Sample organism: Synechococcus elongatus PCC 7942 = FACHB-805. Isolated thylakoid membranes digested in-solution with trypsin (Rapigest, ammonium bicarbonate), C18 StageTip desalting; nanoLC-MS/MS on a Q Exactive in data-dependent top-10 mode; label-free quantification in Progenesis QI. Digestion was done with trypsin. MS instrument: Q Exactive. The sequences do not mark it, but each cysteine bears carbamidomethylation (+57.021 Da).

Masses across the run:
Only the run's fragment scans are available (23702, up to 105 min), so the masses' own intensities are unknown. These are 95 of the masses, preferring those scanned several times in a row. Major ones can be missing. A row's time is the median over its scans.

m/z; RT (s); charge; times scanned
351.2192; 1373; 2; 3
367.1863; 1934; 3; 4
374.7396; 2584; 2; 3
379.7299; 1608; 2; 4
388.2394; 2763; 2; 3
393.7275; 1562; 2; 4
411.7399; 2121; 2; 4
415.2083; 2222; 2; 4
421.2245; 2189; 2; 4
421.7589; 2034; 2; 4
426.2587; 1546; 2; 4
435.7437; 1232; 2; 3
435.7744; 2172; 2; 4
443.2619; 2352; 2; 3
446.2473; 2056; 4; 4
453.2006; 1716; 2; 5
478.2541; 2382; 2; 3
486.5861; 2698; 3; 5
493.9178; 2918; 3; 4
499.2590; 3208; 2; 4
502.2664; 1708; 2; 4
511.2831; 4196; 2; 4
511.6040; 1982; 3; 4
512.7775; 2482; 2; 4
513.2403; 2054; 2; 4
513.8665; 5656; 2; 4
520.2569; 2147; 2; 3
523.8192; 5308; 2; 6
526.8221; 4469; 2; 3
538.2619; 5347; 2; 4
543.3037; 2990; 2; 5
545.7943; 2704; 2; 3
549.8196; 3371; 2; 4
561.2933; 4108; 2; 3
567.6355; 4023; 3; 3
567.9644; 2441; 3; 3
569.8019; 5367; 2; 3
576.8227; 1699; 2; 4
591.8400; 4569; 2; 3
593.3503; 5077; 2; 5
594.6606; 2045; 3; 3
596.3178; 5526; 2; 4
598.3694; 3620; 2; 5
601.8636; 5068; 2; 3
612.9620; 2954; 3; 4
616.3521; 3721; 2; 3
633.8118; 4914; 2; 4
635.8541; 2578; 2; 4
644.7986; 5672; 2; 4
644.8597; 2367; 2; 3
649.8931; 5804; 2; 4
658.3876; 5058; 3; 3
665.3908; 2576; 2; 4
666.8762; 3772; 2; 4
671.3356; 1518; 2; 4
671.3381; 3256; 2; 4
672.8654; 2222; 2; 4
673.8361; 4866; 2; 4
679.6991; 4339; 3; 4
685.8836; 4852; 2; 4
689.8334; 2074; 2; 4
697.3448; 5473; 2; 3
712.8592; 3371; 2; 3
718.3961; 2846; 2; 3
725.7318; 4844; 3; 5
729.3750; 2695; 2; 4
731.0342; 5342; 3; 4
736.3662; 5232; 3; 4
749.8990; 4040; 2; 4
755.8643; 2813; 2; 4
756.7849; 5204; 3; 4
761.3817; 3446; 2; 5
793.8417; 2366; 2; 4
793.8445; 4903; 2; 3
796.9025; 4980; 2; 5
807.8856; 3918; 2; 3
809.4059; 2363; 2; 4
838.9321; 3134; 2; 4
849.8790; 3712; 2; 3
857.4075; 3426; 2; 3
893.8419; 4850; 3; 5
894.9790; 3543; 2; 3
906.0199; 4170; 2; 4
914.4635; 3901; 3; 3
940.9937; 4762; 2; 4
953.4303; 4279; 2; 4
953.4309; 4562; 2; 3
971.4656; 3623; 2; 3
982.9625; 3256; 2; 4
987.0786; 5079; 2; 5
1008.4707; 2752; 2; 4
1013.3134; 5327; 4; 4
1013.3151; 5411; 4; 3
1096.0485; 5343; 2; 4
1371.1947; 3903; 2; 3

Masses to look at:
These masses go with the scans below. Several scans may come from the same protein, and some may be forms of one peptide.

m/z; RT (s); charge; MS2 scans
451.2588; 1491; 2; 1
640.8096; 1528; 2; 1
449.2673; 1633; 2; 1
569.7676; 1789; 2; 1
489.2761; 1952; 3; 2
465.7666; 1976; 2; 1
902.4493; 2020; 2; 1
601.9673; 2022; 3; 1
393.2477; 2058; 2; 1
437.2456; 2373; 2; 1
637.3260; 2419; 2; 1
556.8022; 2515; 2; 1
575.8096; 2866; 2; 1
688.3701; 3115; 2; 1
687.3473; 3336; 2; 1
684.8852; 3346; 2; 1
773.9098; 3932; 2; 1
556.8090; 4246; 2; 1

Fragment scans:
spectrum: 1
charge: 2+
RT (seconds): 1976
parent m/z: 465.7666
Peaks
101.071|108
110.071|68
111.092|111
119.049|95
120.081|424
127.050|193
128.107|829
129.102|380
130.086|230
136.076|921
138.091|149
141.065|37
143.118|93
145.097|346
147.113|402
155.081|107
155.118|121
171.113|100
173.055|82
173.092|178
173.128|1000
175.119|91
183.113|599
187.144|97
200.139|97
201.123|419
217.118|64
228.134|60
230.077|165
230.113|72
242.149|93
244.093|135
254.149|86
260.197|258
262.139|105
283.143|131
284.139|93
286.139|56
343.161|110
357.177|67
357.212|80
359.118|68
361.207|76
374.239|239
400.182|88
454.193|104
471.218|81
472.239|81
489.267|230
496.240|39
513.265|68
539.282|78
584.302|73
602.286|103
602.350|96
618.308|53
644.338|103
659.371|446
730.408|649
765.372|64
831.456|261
Marked peaks:
mz,ion
129.102,y1-H2O
130.086,y1-NH3
143.118,GL-CO internal
145.097,TA-CO internal
147.113,y1
155.081,TA-H2O internal
171.113,GL internal
173.092,TA internal
173.128,a2
183.113,b2-H2O
200.139,NL-CO internal
201.123,b2
228.134,NL internal
230.077,DN internal
230.113,TAG internal
242.149,AGL internal
254.149,b3-H2O
260.197,y2
286.139,GLD internal
343.161,LDN internal
357.177,AGLD internal
357.212,y3-NH3
374.239,y3
400.182,GLDN internal
472.239,y4-NH3
489.267,y4
539.282,b6-H2O
602.350,y5
659.371,y6
730.408,y7
831.456,y8
What it could be:
- VTAGLDNLK [0.99]

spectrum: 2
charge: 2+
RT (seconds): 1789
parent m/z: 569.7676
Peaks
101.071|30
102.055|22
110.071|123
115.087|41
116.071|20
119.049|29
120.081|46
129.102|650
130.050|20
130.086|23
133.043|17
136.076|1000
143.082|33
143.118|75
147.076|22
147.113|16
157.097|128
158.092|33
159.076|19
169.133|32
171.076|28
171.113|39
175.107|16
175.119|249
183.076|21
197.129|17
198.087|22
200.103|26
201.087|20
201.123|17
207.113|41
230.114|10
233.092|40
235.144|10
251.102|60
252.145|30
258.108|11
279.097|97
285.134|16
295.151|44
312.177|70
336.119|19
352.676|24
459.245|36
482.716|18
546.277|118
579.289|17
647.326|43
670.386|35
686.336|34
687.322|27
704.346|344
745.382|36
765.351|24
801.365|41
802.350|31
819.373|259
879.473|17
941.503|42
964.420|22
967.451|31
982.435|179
Marked peaks:
mz,ion
110.071,immonium H
120.081,immonium F
129.102,a2
136.076,immonium Y
157.097,b2
158.092,y1-NH3
159.076,GT internal
175.119,y1
251.102,YD-CO internal
279.097,YD internal
285.134,FH internal
295.151,y2-NH3
312.177,y2
336.119,YDG internal
352.676,y6++
459.245,y3
482.716,b9++
546.277,y4
647.326,y5
686.336,y6-H2O
687.322,y6-NH3
704.346,y6
801.365,y7-H2O
802.350,y7-NH3
819.373,y7
964.420,b9
982.435,y8
What it could be:
- GVYDGTSFHR [0.99]

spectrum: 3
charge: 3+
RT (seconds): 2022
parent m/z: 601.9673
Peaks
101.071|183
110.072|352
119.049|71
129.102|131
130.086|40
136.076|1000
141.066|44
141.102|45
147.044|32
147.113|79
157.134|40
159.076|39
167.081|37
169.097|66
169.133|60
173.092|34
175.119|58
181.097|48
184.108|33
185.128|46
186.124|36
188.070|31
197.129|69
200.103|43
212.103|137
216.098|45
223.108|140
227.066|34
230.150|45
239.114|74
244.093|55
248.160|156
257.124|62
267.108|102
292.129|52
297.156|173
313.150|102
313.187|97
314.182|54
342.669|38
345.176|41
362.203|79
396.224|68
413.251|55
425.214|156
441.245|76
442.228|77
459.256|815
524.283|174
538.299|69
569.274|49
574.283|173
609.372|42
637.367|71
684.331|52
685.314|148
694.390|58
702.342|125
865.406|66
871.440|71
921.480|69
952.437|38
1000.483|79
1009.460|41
Marked peaks:
mz,ion
101.071,immonium Q
129.102,y1-H2O
130.086,y1-NH3
136.076,immonium Y
141.066,GT-H2O internal
141.102,PA-CO internal
147.113,y1
159.076,GT internal
169.097,PA internal
169.133,a2
173.092,y3-NH3++
184.108,PN-CO internal
197.129,b2
200.103,AQ internal
212.103,PN internal
216.098,NT internal
230.150,y2-H2O
244.093,QD internal
248.160,y2
257.124,QQ internal
292.129,YQ internal
297.156,PAQ internal
313.150,PNT internal
342.669,y6-H2O++
345.176,y3-NH3
362.203,y3
396.224,b4
425.214,PAQQ internal
441.245,y4-H2O
442.228,y4-NH3
459.256,y4
524.283,b5
538.299,PAQQL internal
574.283,y5
609.372,a6
637.367,b6
684.331,y6-H2O
685.314,y6-NH3
694.390,b7
702.342,y6
865.406,y7
921.480,b10-H2O
952.437,y8
1009.460,y9
What it could be:
- VPAQQLGTGSYQDPNTK [0.99]

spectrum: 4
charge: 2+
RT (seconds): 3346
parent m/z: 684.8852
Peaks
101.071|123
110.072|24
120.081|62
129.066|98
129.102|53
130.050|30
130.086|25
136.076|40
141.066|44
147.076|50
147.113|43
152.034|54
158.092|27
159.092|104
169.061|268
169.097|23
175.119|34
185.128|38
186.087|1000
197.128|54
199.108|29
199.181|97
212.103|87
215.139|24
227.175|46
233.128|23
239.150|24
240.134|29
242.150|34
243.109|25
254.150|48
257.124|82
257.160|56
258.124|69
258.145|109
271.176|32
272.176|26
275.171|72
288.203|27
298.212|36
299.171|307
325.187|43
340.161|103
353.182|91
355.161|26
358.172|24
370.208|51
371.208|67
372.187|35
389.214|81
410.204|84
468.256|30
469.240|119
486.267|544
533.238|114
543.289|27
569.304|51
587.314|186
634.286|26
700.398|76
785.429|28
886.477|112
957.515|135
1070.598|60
Marked peaks:
mz,ion
101.071,immonium Q
129.102,y1-H2O
130.086,y1-NH3
147.113,y1
158.092,a2
159.092,immonium W
169.061,b2-NH3
185.128,IA internal
186.087,b2
197.128,LT-H2O internal
199.108,TP internal
199.181,II-CO internal
212.103,PN internal
215.139,LT internal
227.175,II internal
242.150,QI internal
243.109,NQ internal
257.160,y2-H2O
258.124,AW internal
258.145,y2-NH3
271.176,a3
275.171,y2
298.212,IIA internal
299.171,b3
340.161,PNQ internal
371.208,IAW internal
372.187,y3-NH3
389.214,y3
468.256,y4-H2O
469.240,y4-NH3
486.267,y4
569.304,y5-H2O
587.314,y5
700.398,y6
886.477,y7
957.515,y8
1070.598,y9
What it could be:
- GQIIAWLTPNQK [0.99]

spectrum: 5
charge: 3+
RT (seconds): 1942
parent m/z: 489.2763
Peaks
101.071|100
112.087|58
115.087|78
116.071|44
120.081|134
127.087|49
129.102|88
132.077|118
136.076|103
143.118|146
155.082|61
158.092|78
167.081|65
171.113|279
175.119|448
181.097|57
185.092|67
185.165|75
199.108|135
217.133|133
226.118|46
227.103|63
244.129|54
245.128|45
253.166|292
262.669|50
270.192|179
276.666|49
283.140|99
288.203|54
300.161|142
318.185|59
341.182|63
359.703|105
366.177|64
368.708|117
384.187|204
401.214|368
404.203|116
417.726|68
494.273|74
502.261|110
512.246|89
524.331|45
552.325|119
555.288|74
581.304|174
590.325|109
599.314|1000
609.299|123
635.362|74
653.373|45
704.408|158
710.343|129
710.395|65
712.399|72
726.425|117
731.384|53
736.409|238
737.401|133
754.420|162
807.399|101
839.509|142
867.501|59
Marked peaks:
mz,ion
101.071,immonium Q
112.087,immonium R-NH3
127.087,b2-NH3++
155.082,PG internal
158.092,y1-NH3
171.113,PT-CO internal
175.119,y1
181.097,PT-H2O internal
199.108,PT internal
227.103,PE internal
253.166,b2-NH3
270.192,b2
276.666,b5++
283.140,PGQ internal
300.161,y5++
318.185,b6-H2O++
368.708,b7-H2O++
384.187,y3-NH3
401.214,y3
502.261,y4
524.331,a5
552.325,b5
581.304,y5-H2O
599.314,y5
635.362,b6-H2O
653.373,b6
712.399,y6
726.425,a7
736.409,b7-H2O
754.420,b7
839.509,a8
867.501,b8
What it could be:
- LRPGQTTLPTPER [0.99]

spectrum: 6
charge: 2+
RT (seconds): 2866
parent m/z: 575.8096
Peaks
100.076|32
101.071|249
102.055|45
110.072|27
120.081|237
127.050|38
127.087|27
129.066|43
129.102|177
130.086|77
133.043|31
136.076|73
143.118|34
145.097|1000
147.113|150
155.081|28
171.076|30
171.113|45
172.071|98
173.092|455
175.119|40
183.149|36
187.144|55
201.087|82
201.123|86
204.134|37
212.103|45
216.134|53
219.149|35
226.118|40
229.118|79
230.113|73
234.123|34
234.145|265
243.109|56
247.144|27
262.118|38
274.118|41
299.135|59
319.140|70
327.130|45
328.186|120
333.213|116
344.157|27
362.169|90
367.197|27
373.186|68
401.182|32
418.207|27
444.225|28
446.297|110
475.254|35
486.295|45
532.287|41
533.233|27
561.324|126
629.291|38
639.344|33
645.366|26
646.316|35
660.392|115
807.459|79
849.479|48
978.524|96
Marked peaks:
mz,ion
101.071,AG-CO internal
120.081,immonium F
129.066,AG internal
129.102,y1-H2O
130.086,y1-NH3
145.097,a2
147.113,y1
155.081,b2-H2O
172.071,GN internal
173.092,b2
201.123,DL-CO internal
212.103,b3-H2O
216.134,y2-H2O
219.149,FV-CO internal
229.118,DL internal
230.113,b3
234.123,NF-CO internal
234.145,y2
243.109,AGN internal
247.144,FV internal
262.118,NF internal
319.140,GNF internal
327.130,b4-NH3
328.186,VDL internal
333.213,y3
344.157,b4
362.169,FVD internal
418.207,GNFV internal
446.297,y4
475.254,FVDL internal
561.324,y5
660.392,y6
807.459,y7
978.524,y9
What it could be:
- TAGNFVDLVSK [0.99]

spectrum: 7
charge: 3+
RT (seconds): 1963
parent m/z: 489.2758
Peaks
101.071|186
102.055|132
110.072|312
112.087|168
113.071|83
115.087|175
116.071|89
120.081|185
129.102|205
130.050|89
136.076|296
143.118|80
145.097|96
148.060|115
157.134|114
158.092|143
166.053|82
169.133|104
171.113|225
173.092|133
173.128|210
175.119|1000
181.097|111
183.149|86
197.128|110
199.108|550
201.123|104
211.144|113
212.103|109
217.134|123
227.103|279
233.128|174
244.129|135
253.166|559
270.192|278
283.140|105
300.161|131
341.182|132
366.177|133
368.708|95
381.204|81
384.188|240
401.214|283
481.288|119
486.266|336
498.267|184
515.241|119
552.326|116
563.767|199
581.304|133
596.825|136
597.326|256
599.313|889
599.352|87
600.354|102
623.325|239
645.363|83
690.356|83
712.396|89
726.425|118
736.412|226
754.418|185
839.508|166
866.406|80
Same precursor as scan 5 and at about the same time. Shared peaks include scan 5's b2, b5, b7, y1, y3, y5, y5++ and y6.
Marked peaks:
mz,ion
101.071,immonium Q
102.055,immonium E
112.087,immonium R-NH3
158.092,y1-NH3
175.119,y1
253.166,b2-NH3
270.192,b2
283.140,PGQ internal
300.161,y5++
368.708,b7-H2O++
384.188,y3-NH3
401.214,y3
552.326,b5
581.304,y5-H2O
599.313,y5
712.396,y6
726.425,a7
736.412,b7-H2O
754.418,b7
What it could be:
- LRPGQTTLPTPER [0.99]

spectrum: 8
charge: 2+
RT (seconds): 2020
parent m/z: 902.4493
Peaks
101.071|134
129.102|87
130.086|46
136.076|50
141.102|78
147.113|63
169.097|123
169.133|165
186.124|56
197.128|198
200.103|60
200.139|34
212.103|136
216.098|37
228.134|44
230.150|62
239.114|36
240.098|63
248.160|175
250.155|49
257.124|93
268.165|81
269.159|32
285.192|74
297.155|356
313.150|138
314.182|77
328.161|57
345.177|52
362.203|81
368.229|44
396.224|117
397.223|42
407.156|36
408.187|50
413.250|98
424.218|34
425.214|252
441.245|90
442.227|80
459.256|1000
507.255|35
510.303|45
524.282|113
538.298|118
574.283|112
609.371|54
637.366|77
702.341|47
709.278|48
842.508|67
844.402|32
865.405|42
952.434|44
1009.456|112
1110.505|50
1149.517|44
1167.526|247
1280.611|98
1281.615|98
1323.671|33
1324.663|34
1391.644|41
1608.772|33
Same neutral mass as scan 3, in a different charge state and at about the same time. Recurring here: scan 3's y2, y3, y4, y5, y6, y7, y8 and y9.
Marked peaks:
mz,ion
101.071,immonium Q
129.102,y1-H2O
130.086,y1-NH3
136.076,immonium Y
141.102,PA-CO internal
147.113,y1
169.097,PA internal
169.133,a2
197.128,b2
200.103,AQ internal
212.103,PN internal
216.098,NT internal
230.150,y2-H2O
248.160,y2
250.155,b3-H2O
257.124,QQ internal
268.165,b3
297.155,PAQ internal
313.150,PNT internal
328.161,AQQ internal
345.177,y3-NH3
362.203,y3
368.229,a4
396.224,b4
407.156,YQD internal
425.214,PAQQ internal
441.245,y4-H2O
442.227,y4-NH3
459.256,y4
507.255,b5-NH3
524.282,b5
538.298,PAQQL internal
574.283,y5
609.371,a6
637.366,b6
702.341,y6
844.402,y16-NH3++
865.405,y7
952.434,y8
1009.456,y9
1110.505,y10
1149.517,y11-H2O
1167.526,y11
1280.611,y12
1281.615,y12 M+1
1391.644,y13-NH3
What it could be:
- VPAQQLGTGSYQDPNTK [0.99]

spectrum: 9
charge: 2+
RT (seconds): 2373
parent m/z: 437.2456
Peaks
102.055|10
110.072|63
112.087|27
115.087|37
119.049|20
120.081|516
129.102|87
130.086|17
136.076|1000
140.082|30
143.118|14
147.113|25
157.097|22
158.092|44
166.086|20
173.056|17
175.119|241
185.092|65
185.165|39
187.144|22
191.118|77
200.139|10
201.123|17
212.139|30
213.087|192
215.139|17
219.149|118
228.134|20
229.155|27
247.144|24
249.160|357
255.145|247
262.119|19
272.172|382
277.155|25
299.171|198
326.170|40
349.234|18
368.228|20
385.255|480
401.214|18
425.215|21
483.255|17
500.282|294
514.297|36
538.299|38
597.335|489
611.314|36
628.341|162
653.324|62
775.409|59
Marked peaks:
mz,ion
112.087,immonium R-NH3
136.076,immonium Y
158.092,y1-NH3
175.119,y1
185.092,PD-CO internal
213.087,PD internal
249.160,a2
255.145,y2-NH3
272.172,y2
277.155,b2
299.171,y5++
326.170,PDI internal
368.228,y3-NH3
385.255,y3
483.255,y4-NH3
500.282,y4
597.335,y5
What it could be:
- LYPDIPR [0.98]

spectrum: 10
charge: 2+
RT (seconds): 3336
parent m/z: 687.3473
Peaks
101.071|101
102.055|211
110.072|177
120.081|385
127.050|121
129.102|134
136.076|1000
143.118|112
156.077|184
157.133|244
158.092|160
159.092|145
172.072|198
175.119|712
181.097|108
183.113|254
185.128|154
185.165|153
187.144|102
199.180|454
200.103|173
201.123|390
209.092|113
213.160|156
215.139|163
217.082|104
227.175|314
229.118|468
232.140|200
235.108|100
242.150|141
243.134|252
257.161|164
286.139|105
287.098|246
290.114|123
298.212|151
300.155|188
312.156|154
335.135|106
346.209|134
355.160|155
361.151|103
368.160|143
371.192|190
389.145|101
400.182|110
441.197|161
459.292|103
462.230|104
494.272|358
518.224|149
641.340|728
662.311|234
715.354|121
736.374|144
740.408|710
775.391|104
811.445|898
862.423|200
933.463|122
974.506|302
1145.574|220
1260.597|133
Marked peaks:
mz,ion
120.081,immonium F
136.076,immonium Y
158.092,y1-NH3
172.072,GN internal
175.119,y1
201.123,a2
229.118,b2
235.108,YA internal
257.161,y2-NH3
286.139,b3
287.098,DGN internal
335.135,GNY internal
368.160,FGY internal
400.182,b4
494.272,y4
641.340,y5
740.408,y6
811.445,y7
974.506,y8
1145.574,y10
1260.597,y11
What it could be:
- LDGNYAVFGYVR [0.99]

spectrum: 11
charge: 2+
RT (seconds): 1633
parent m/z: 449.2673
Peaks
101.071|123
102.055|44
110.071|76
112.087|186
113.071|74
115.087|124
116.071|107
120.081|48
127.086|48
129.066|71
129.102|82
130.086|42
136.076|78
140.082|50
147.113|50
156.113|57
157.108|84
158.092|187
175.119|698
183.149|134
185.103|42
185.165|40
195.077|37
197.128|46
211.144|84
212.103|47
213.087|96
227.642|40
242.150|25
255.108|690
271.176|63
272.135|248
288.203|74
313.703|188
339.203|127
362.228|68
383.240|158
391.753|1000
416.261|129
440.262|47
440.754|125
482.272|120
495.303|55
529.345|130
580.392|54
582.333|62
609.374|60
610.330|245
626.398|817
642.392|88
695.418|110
Marked peaks:
mz,ion
101.071,immonium Q
112.087,immonium R-NH3
157.108,y1-H2O
158.092,y1-NH3
175.119,y1
183.149,PL-CO internal
211.144,PL internal
242.150,LQ internal
255.108,b2-NH3
271.176,y2-NH3
272.135,b2
288.203,y2
313.703,y5++
339.203,PLQ internal
383.240,y6-NH3++
391.753,y6++
416.261,y3
440.262,precursor-H2O++
440.754,precursor-NH3++
482.272,b4
495.303,RPLQ internal
529.345,y4
582.333,a5
609.374,y5-NH3
610.330,b5
626.398,y5
What it could be:
- DRPLQIR [0.95]

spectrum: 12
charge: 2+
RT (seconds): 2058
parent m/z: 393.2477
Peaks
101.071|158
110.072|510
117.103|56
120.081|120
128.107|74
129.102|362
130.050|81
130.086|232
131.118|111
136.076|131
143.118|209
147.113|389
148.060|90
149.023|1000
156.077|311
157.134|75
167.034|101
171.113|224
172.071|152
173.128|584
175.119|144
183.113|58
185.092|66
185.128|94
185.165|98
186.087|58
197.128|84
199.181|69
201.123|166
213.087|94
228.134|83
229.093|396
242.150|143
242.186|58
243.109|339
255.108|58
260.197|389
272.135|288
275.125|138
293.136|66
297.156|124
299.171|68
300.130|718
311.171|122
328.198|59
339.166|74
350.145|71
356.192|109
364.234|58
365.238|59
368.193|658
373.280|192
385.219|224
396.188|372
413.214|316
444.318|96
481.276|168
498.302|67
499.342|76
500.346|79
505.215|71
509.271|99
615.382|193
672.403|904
Marked peaks:
mz,ion
129.102,y1-H2O
130.086,y1-NH3
143.118,a2
147.113,y1
171.113,b2
228.134,b3
229.093,GGN internal
242.186,y2-H2O
243.109,GNA internal
260.197,y2
299.171,NAL internal
300.130,GGNA internal
356.192,GNAL internal
373.280,y3
385.219,a5
396.188,b5-NH3
413.214,b5
444.318,y4
509.271,b6-NH3
615.382,y6
672.403,y7
What it could be:
- LGGNALLK [0.99]

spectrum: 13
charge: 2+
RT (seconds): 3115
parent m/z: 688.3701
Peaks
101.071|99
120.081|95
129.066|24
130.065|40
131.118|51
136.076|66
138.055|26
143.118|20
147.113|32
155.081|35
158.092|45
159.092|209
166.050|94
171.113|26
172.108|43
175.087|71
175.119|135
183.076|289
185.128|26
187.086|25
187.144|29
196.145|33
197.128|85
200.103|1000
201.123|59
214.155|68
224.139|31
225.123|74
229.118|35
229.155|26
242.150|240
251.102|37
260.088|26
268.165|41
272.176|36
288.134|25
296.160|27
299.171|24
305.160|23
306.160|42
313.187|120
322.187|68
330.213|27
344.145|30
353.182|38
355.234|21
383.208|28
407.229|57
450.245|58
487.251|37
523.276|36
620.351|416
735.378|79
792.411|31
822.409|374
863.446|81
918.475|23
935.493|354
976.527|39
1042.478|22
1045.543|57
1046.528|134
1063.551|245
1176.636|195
Marked peaks:
mz,ion
101.071,immonium Q
120.081,immonium F
143.118,GL-CO internal
158.092,y1-NH3
171.113,GL internal
172.108,a2
175.119,y1
183.076,b2-NH3
200.103,b2
201.123,LS internal
214.155,QI-CO internal
242.150,QI internal
260.088,SDG internal
296.160,b3-NH3
299.171,GLQ internal
305.160,y2-NH3
313.187,b3
322.187,y2
355.234,IQL internal
450.245,y3
523.276,y9-H2O++
620.351,y5
735.378,y6
822.409,y7
918.475,y8-NH3
935.493,y8
1045.543,y9-H2O
1046.528,y9-NH3
1063.551,y9
1176.636,y10
What it could be:
- AQIQLSDGLQFR [0.99]

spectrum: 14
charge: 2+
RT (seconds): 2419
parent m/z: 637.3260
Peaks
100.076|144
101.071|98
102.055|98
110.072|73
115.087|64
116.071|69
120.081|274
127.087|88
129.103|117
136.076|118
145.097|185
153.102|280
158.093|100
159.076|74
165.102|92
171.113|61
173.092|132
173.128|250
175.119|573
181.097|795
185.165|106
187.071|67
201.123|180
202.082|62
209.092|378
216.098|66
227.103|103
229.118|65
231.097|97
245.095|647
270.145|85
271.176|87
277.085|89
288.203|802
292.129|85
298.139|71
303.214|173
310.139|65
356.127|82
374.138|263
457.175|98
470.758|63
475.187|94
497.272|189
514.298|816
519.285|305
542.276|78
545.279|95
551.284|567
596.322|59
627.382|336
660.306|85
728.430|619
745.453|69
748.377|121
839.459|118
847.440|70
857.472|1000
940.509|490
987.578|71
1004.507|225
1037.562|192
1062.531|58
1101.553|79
Marked peaks:
mz,ion
102.055,immonium E
145.097,a2
158.093,y1-NH3
173.092,b2
175.119,y1
209.092,PE-H2O internal
227.103,PE internal
231.097,ET internal
245.095,PM[Oxidation] internal
270.145,b3
271.176,y2-NH3
277.085,M[Oxidation]E internal
288.203,y2
356.127,PM[Oxidation]E-H2O internal
374.138,PM[Oxidation]E internal
475.187,TPM[Oxidation]E internal
497.272,y4-NH3
514.298,y4
519.285,y9-CH4SO++
542.276,y9-H2O++
551.284,y9++
627.382,y5
728.430,y6
839.459,y7-H2O
857.472,y7
940.509,y8-CH4SO
1004.507,y8
1037.562,y9-CH4SO
1101.553,y9
What it could be:
- ATPM[Oxidation]ETLPEIR [0.99]

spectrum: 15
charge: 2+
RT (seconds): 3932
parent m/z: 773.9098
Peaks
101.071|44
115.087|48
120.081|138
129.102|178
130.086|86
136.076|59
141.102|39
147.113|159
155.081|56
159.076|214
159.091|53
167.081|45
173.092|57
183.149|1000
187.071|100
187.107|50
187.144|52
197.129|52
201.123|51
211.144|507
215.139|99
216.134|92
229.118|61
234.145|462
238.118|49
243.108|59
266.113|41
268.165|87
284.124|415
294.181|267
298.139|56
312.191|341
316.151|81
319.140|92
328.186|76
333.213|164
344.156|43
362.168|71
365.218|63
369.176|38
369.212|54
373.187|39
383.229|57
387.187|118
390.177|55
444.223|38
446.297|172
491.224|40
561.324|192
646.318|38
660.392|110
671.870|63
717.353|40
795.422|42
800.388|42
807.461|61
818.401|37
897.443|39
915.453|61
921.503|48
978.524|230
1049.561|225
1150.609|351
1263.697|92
Against scan 6, this peptide measures about 396.20 Da heavier. The peaks in common include that scan's y1, y2, y3, y4, y5, y6, y7 and y9.
Marked peaks:
mz,ion
120.081,immonium F
129.102,y1-H2O
130.086,y1-NH3
147.113,y1
155.081,TA-H2O internal
159.076,a2
173.092,TA internal
183.149,PL-CO internal
187.071,b2
187.107,VS internal
187.144,LT-CO internal
197.129,LT-H2O internal
201.123,DL-CO internal
211.144,PL internal
215.139,LT internal
216.134,y2-H2O
229.118,DL internal
234.145,y2
243.108,AGN internal
266.113,b3-H2O
284.124,b3
294.181,PLT-H2O internal
312.191,PLT internal
319.140,GNF internal
328.186,VDL internal
333.213,y3
344.156,TAGN internal
362.168,FVD internal
383.229,APLT internal
390.177,AGNF internal
446.297,y4
561.324,y5
660.392,y6
671.870,y13-H2O++
807.461,y7
921.503,y8
978.524,y9
1049.561,y10
1150.609,y11
1263.697,y12
What it could be:
- DAPLTAGNFVDLVSK [0.99]

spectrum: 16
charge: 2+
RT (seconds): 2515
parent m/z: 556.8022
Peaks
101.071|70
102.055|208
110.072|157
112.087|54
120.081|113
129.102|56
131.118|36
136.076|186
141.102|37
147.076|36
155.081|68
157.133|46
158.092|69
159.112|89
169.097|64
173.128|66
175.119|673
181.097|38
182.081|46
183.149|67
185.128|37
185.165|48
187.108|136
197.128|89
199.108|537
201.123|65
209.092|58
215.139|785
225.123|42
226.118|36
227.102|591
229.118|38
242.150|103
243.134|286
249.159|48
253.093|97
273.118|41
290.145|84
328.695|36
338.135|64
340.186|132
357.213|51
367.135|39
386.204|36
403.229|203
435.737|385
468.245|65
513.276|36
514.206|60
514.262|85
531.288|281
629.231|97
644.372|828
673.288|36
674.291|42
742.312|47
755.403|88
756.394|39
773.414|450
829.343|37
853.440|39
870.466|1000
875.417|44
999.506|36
Marked peaks:
mz,ion
101.071,immonium Q
102.055,immonium E
112.087,immonium R-NH3
158.092,y1-NH3
175.119,y1
199.108,EP-CO internal
201.123,LD-CO internal
209.092,EP-H2O internal
215.139,a2
225.123,b2-H2O
227.102,EP internal
229.118,LD internal
242.150,LQ internal
243.134,b2
273.118,y2-NH3
290.145,y2
340.186,b3
386.204,y3-NH3
403.229,y3
435.737,y7++
468.245,PELQ internal
513.276,y4-H2O
514.262,y4-NH3
531.288,y4
644.372,y5
755.403,y6-H2O
756.394,y6-NH3
773.414,y6
853.440,y7-NH3
870.466,y7
999.506,y8
What it could be:
- IEPELQLDR [0.99]

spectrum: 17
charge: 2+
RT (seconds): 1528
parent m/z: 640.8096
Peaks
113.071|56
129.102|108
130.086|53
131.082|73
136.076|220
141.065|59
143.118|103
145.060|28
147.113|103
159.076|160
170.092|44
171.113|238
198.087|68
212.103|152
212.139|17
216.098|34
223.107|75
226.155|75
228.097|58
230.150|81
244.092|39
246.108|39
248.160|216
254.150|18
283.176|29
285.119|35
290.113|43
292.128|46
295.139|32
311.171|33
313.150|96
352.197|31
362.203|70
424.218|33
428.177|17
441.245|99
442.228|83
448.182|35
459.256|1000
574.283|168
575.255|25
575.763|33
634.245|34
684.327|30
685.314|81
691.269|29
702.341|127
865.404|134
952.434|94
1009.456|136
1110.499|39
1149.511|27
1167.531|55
Relative to scan 3, this peptide measures about 523.28 Da lighter. Recurring here: that scan's y2, y3, y4, y5, y6, y7, y8 and y9. Moved by the same mass: scan 3's b7 to 171.113 (b2 here).
Marked peaks:
mz,ion
129.102,y1-H2O
130.086,y1-NH3
131.082,GT-CO internal
136.076,immonium Y
141.065,GT-H2O internal
143.118,a2
145.060,GS internal
147.113,y1
159.076,GT internal
171.113,b2
198.087,NT-H2O internal
212.103,PN internal
216.098,NT internal
228.097,TGS-H2O internal
230.150,y2-H2O
244.092,QD internal
246.108,TGS internal
248.160,y2
254.150,b3-H2O
292.128,YQ internal
295.139,PNT-H2O internal
311.171,b4-H2O
313.150,PNT internal
362.203,y3
428.177,DPNT internal
441.245,y4-H2O
442.228,y4-NH3
459.256,y4
574.283,y5
684.327,y6-H2O
685.314,y6-NH3
702.341,y6
865.404,y7
952.434,y8
1009.456,y9
1110.499,y10
1149.511,y11-H2O
1167.531,y11
What it could be:
- LGTGSYQDPNTK [0.99]

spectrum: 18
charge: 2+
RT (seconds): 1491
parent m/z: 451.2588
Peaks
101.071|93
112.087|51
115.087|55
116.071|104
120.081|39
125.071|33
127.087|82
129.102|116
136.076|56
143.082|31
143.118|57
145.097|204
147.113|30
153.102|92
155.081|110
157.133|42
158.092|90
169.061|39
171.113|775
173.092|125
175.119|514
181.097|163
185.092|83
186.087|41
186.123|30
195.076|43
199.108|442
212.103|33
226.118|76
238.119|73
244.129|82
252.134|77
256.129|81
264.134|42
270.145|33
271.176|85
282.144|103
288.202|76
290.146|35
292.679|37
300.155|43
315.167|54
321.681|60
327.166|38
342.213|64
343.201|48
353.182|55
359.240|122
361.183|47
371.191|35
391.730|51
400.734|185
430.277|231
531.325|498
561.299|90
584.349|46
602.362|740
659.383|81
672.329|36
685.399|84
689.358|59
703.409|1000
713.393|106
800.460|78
Marked peaks:
mz,ion
112.087,immonium R-NH3
115.087,AA-CO internal
143.082,AA internal
145.097,TA-CO internal
155.081,TA-H2O internal
158.092,y1-NH3
171.113,a2
173.092,TA internal
175.119,y1
181.097,b2-H2O
199.108,b2
226.118,ATA-H2O internal
244.129,ATA internal
252.134,PTA-H2O internal
270.145,PTA internal
271.176,y2-NH3
282.144,b3-H2O
288.202,y2
292.679,y6-H2O++
300.155,b3
315.167,ATAA internal
342.213,y3-NH3
343.201,y7-H2O++
353.182,b4-H2O
359.240,y3
371.191,b4
391.730,y8-H2O++
400.734,y8++
430.277,y4
531.325,y5
584.349,y6-H2O
602.362,y6
685.399,y7-H2O
703.409,y7
800.460,y8
What it could be:
- TPTATAAIR [0.99]

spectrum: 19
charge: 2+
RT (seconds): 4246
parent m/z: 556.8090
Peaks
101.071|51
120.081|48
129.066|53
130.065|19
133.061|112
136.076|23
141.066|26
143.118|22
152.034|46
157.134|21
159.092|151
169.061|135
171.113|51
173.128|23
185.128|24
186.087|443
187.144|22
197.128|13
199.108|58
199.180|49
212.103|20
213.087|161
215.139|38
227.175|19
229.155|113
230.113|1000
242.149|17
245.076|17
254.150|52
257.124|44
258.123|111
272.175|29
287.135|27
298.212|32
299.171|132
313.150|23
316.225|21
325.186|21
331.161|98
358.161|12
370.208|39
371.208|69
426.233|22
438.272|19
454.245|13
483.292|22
Against scan 4, the neutral mass is about 256.15 Da lighter. Shared peaks include scan 4's b2 and b3. Moved by the same mass: that scan's y3 to 133.061 (y1 here), y4 to 230.113 (y2 here), y5 to 331.161 (y3 here).
Marked peaks:
mz,ion
101.071,immonium Q
133.061,y1
157.134,IA-CO internal
159.092,immonium W
169.061,b2-NH3
171.113,TP-CO internal
185.128,IA internal
186.087,b2
187.144,LT-CO internal
197.128,LT-H2O internal
199.108,TP internal
199.180,II-CO internal
212.103,y2-H2O
213.087,y2-NH3
215.139,LT internal
227.175,II internal
230.113,y2
242.149,QI internal
258.123,AW internal
298.212,IIA internal
299.171,b3
313.150,y3-H2O
331.161,y3
371.208,IAW internal
426.233,y4-H2O
483.292,b5
What it could be:
- GQIIAWLTPN [0.99]

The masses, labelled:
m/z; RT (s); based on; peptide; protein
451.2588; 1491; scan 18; TPTATAAIR; FecR protein domain-containing protein (Q31L43)
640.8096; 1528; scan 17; LGTGSYQDPNTK; Peptidyl-prolyl cis-trans isomerase (Q31QI4)
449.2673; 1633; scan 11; DRPLQIR; FecR protein domain-containing protein (Q31L43)
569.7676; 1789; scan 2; GVYDGTSFHR; Peptidyl-prolyl cis-trans isomerase (Q31QI4)
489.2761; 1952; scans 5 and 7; LRPGQTTLPTPER; FecR protein domain-containing protein (Q31L43)
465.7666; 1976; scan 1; VTAGLDNLK; Peptidyl-prolyl cis-trans isomerase (Q31QI4)
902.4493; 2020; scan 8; VPAQQLGTGSYQDPNTK; Peptidyl-prolyl cis-trans isomerase (Q31QI4)
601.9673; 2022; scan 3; VPAQQLGTGSYQDPNTK; Peptidyl-prolyl cis-trans isomerase (Q31QI4)
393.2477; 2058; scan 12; LGGNALLK; FecR protein domain-containing protein (Q31L43)
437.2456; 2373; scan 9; LYPDIPR; Peptidyl-prolyl cis-trans isomerase (Q31QI4)
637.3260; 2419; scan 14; ATPM[Oxidation]ETLPEIR; FecR protein domain-containing protein (Q31L43)
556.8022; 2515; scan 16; IEPELQLDR; FecR protein domain-containing protein (Q31L43)
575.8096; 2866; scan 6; TAGNFVDLVSK; Peptidyl-prolyl cis-trans isomerase (Q31QI4)
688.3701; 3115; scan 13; AQIQLSDGLQFR; FecR protein domain-containing protein (Q31L43)
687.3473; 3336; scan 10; LDGNYAVFGYVR; Peptidyl-prolyl cis-trans isomerase (Q31QI4)
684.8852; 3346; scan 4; GQIIAWLTPNQK; FecR protein domain-containing protein (Q31L43)
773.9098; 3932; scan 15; DAPLTAGNFVDLVSK; Peptidyl-prolyl cis-trans isomerase (Q31QI4)
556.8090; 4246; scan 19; GQIIAWLTPN; FecR protein domain-containing protein (Q31L43)

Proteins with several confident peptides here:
- Scans 1, 2, 3, 6, 8, 9, 10, 15 and 17: 8 peptides of Peptidyl-prolyl cis-trans isomerase (Synpcc7942_0653, Q31QI4). These scans cover residues 44-50, 74-98, 120-136, 202-213 and 233-241 of its 243 residues.
- Scans 4, 5, 7, 11, 12, 13, 14, 16, 18 and 19: 9 peptides of FecR protein domain-containing protein (Synpcc7942_2196, Q31L43). These scans cover residues 65-105, 107-122, 164-176 and 196-206 of its 213 residues.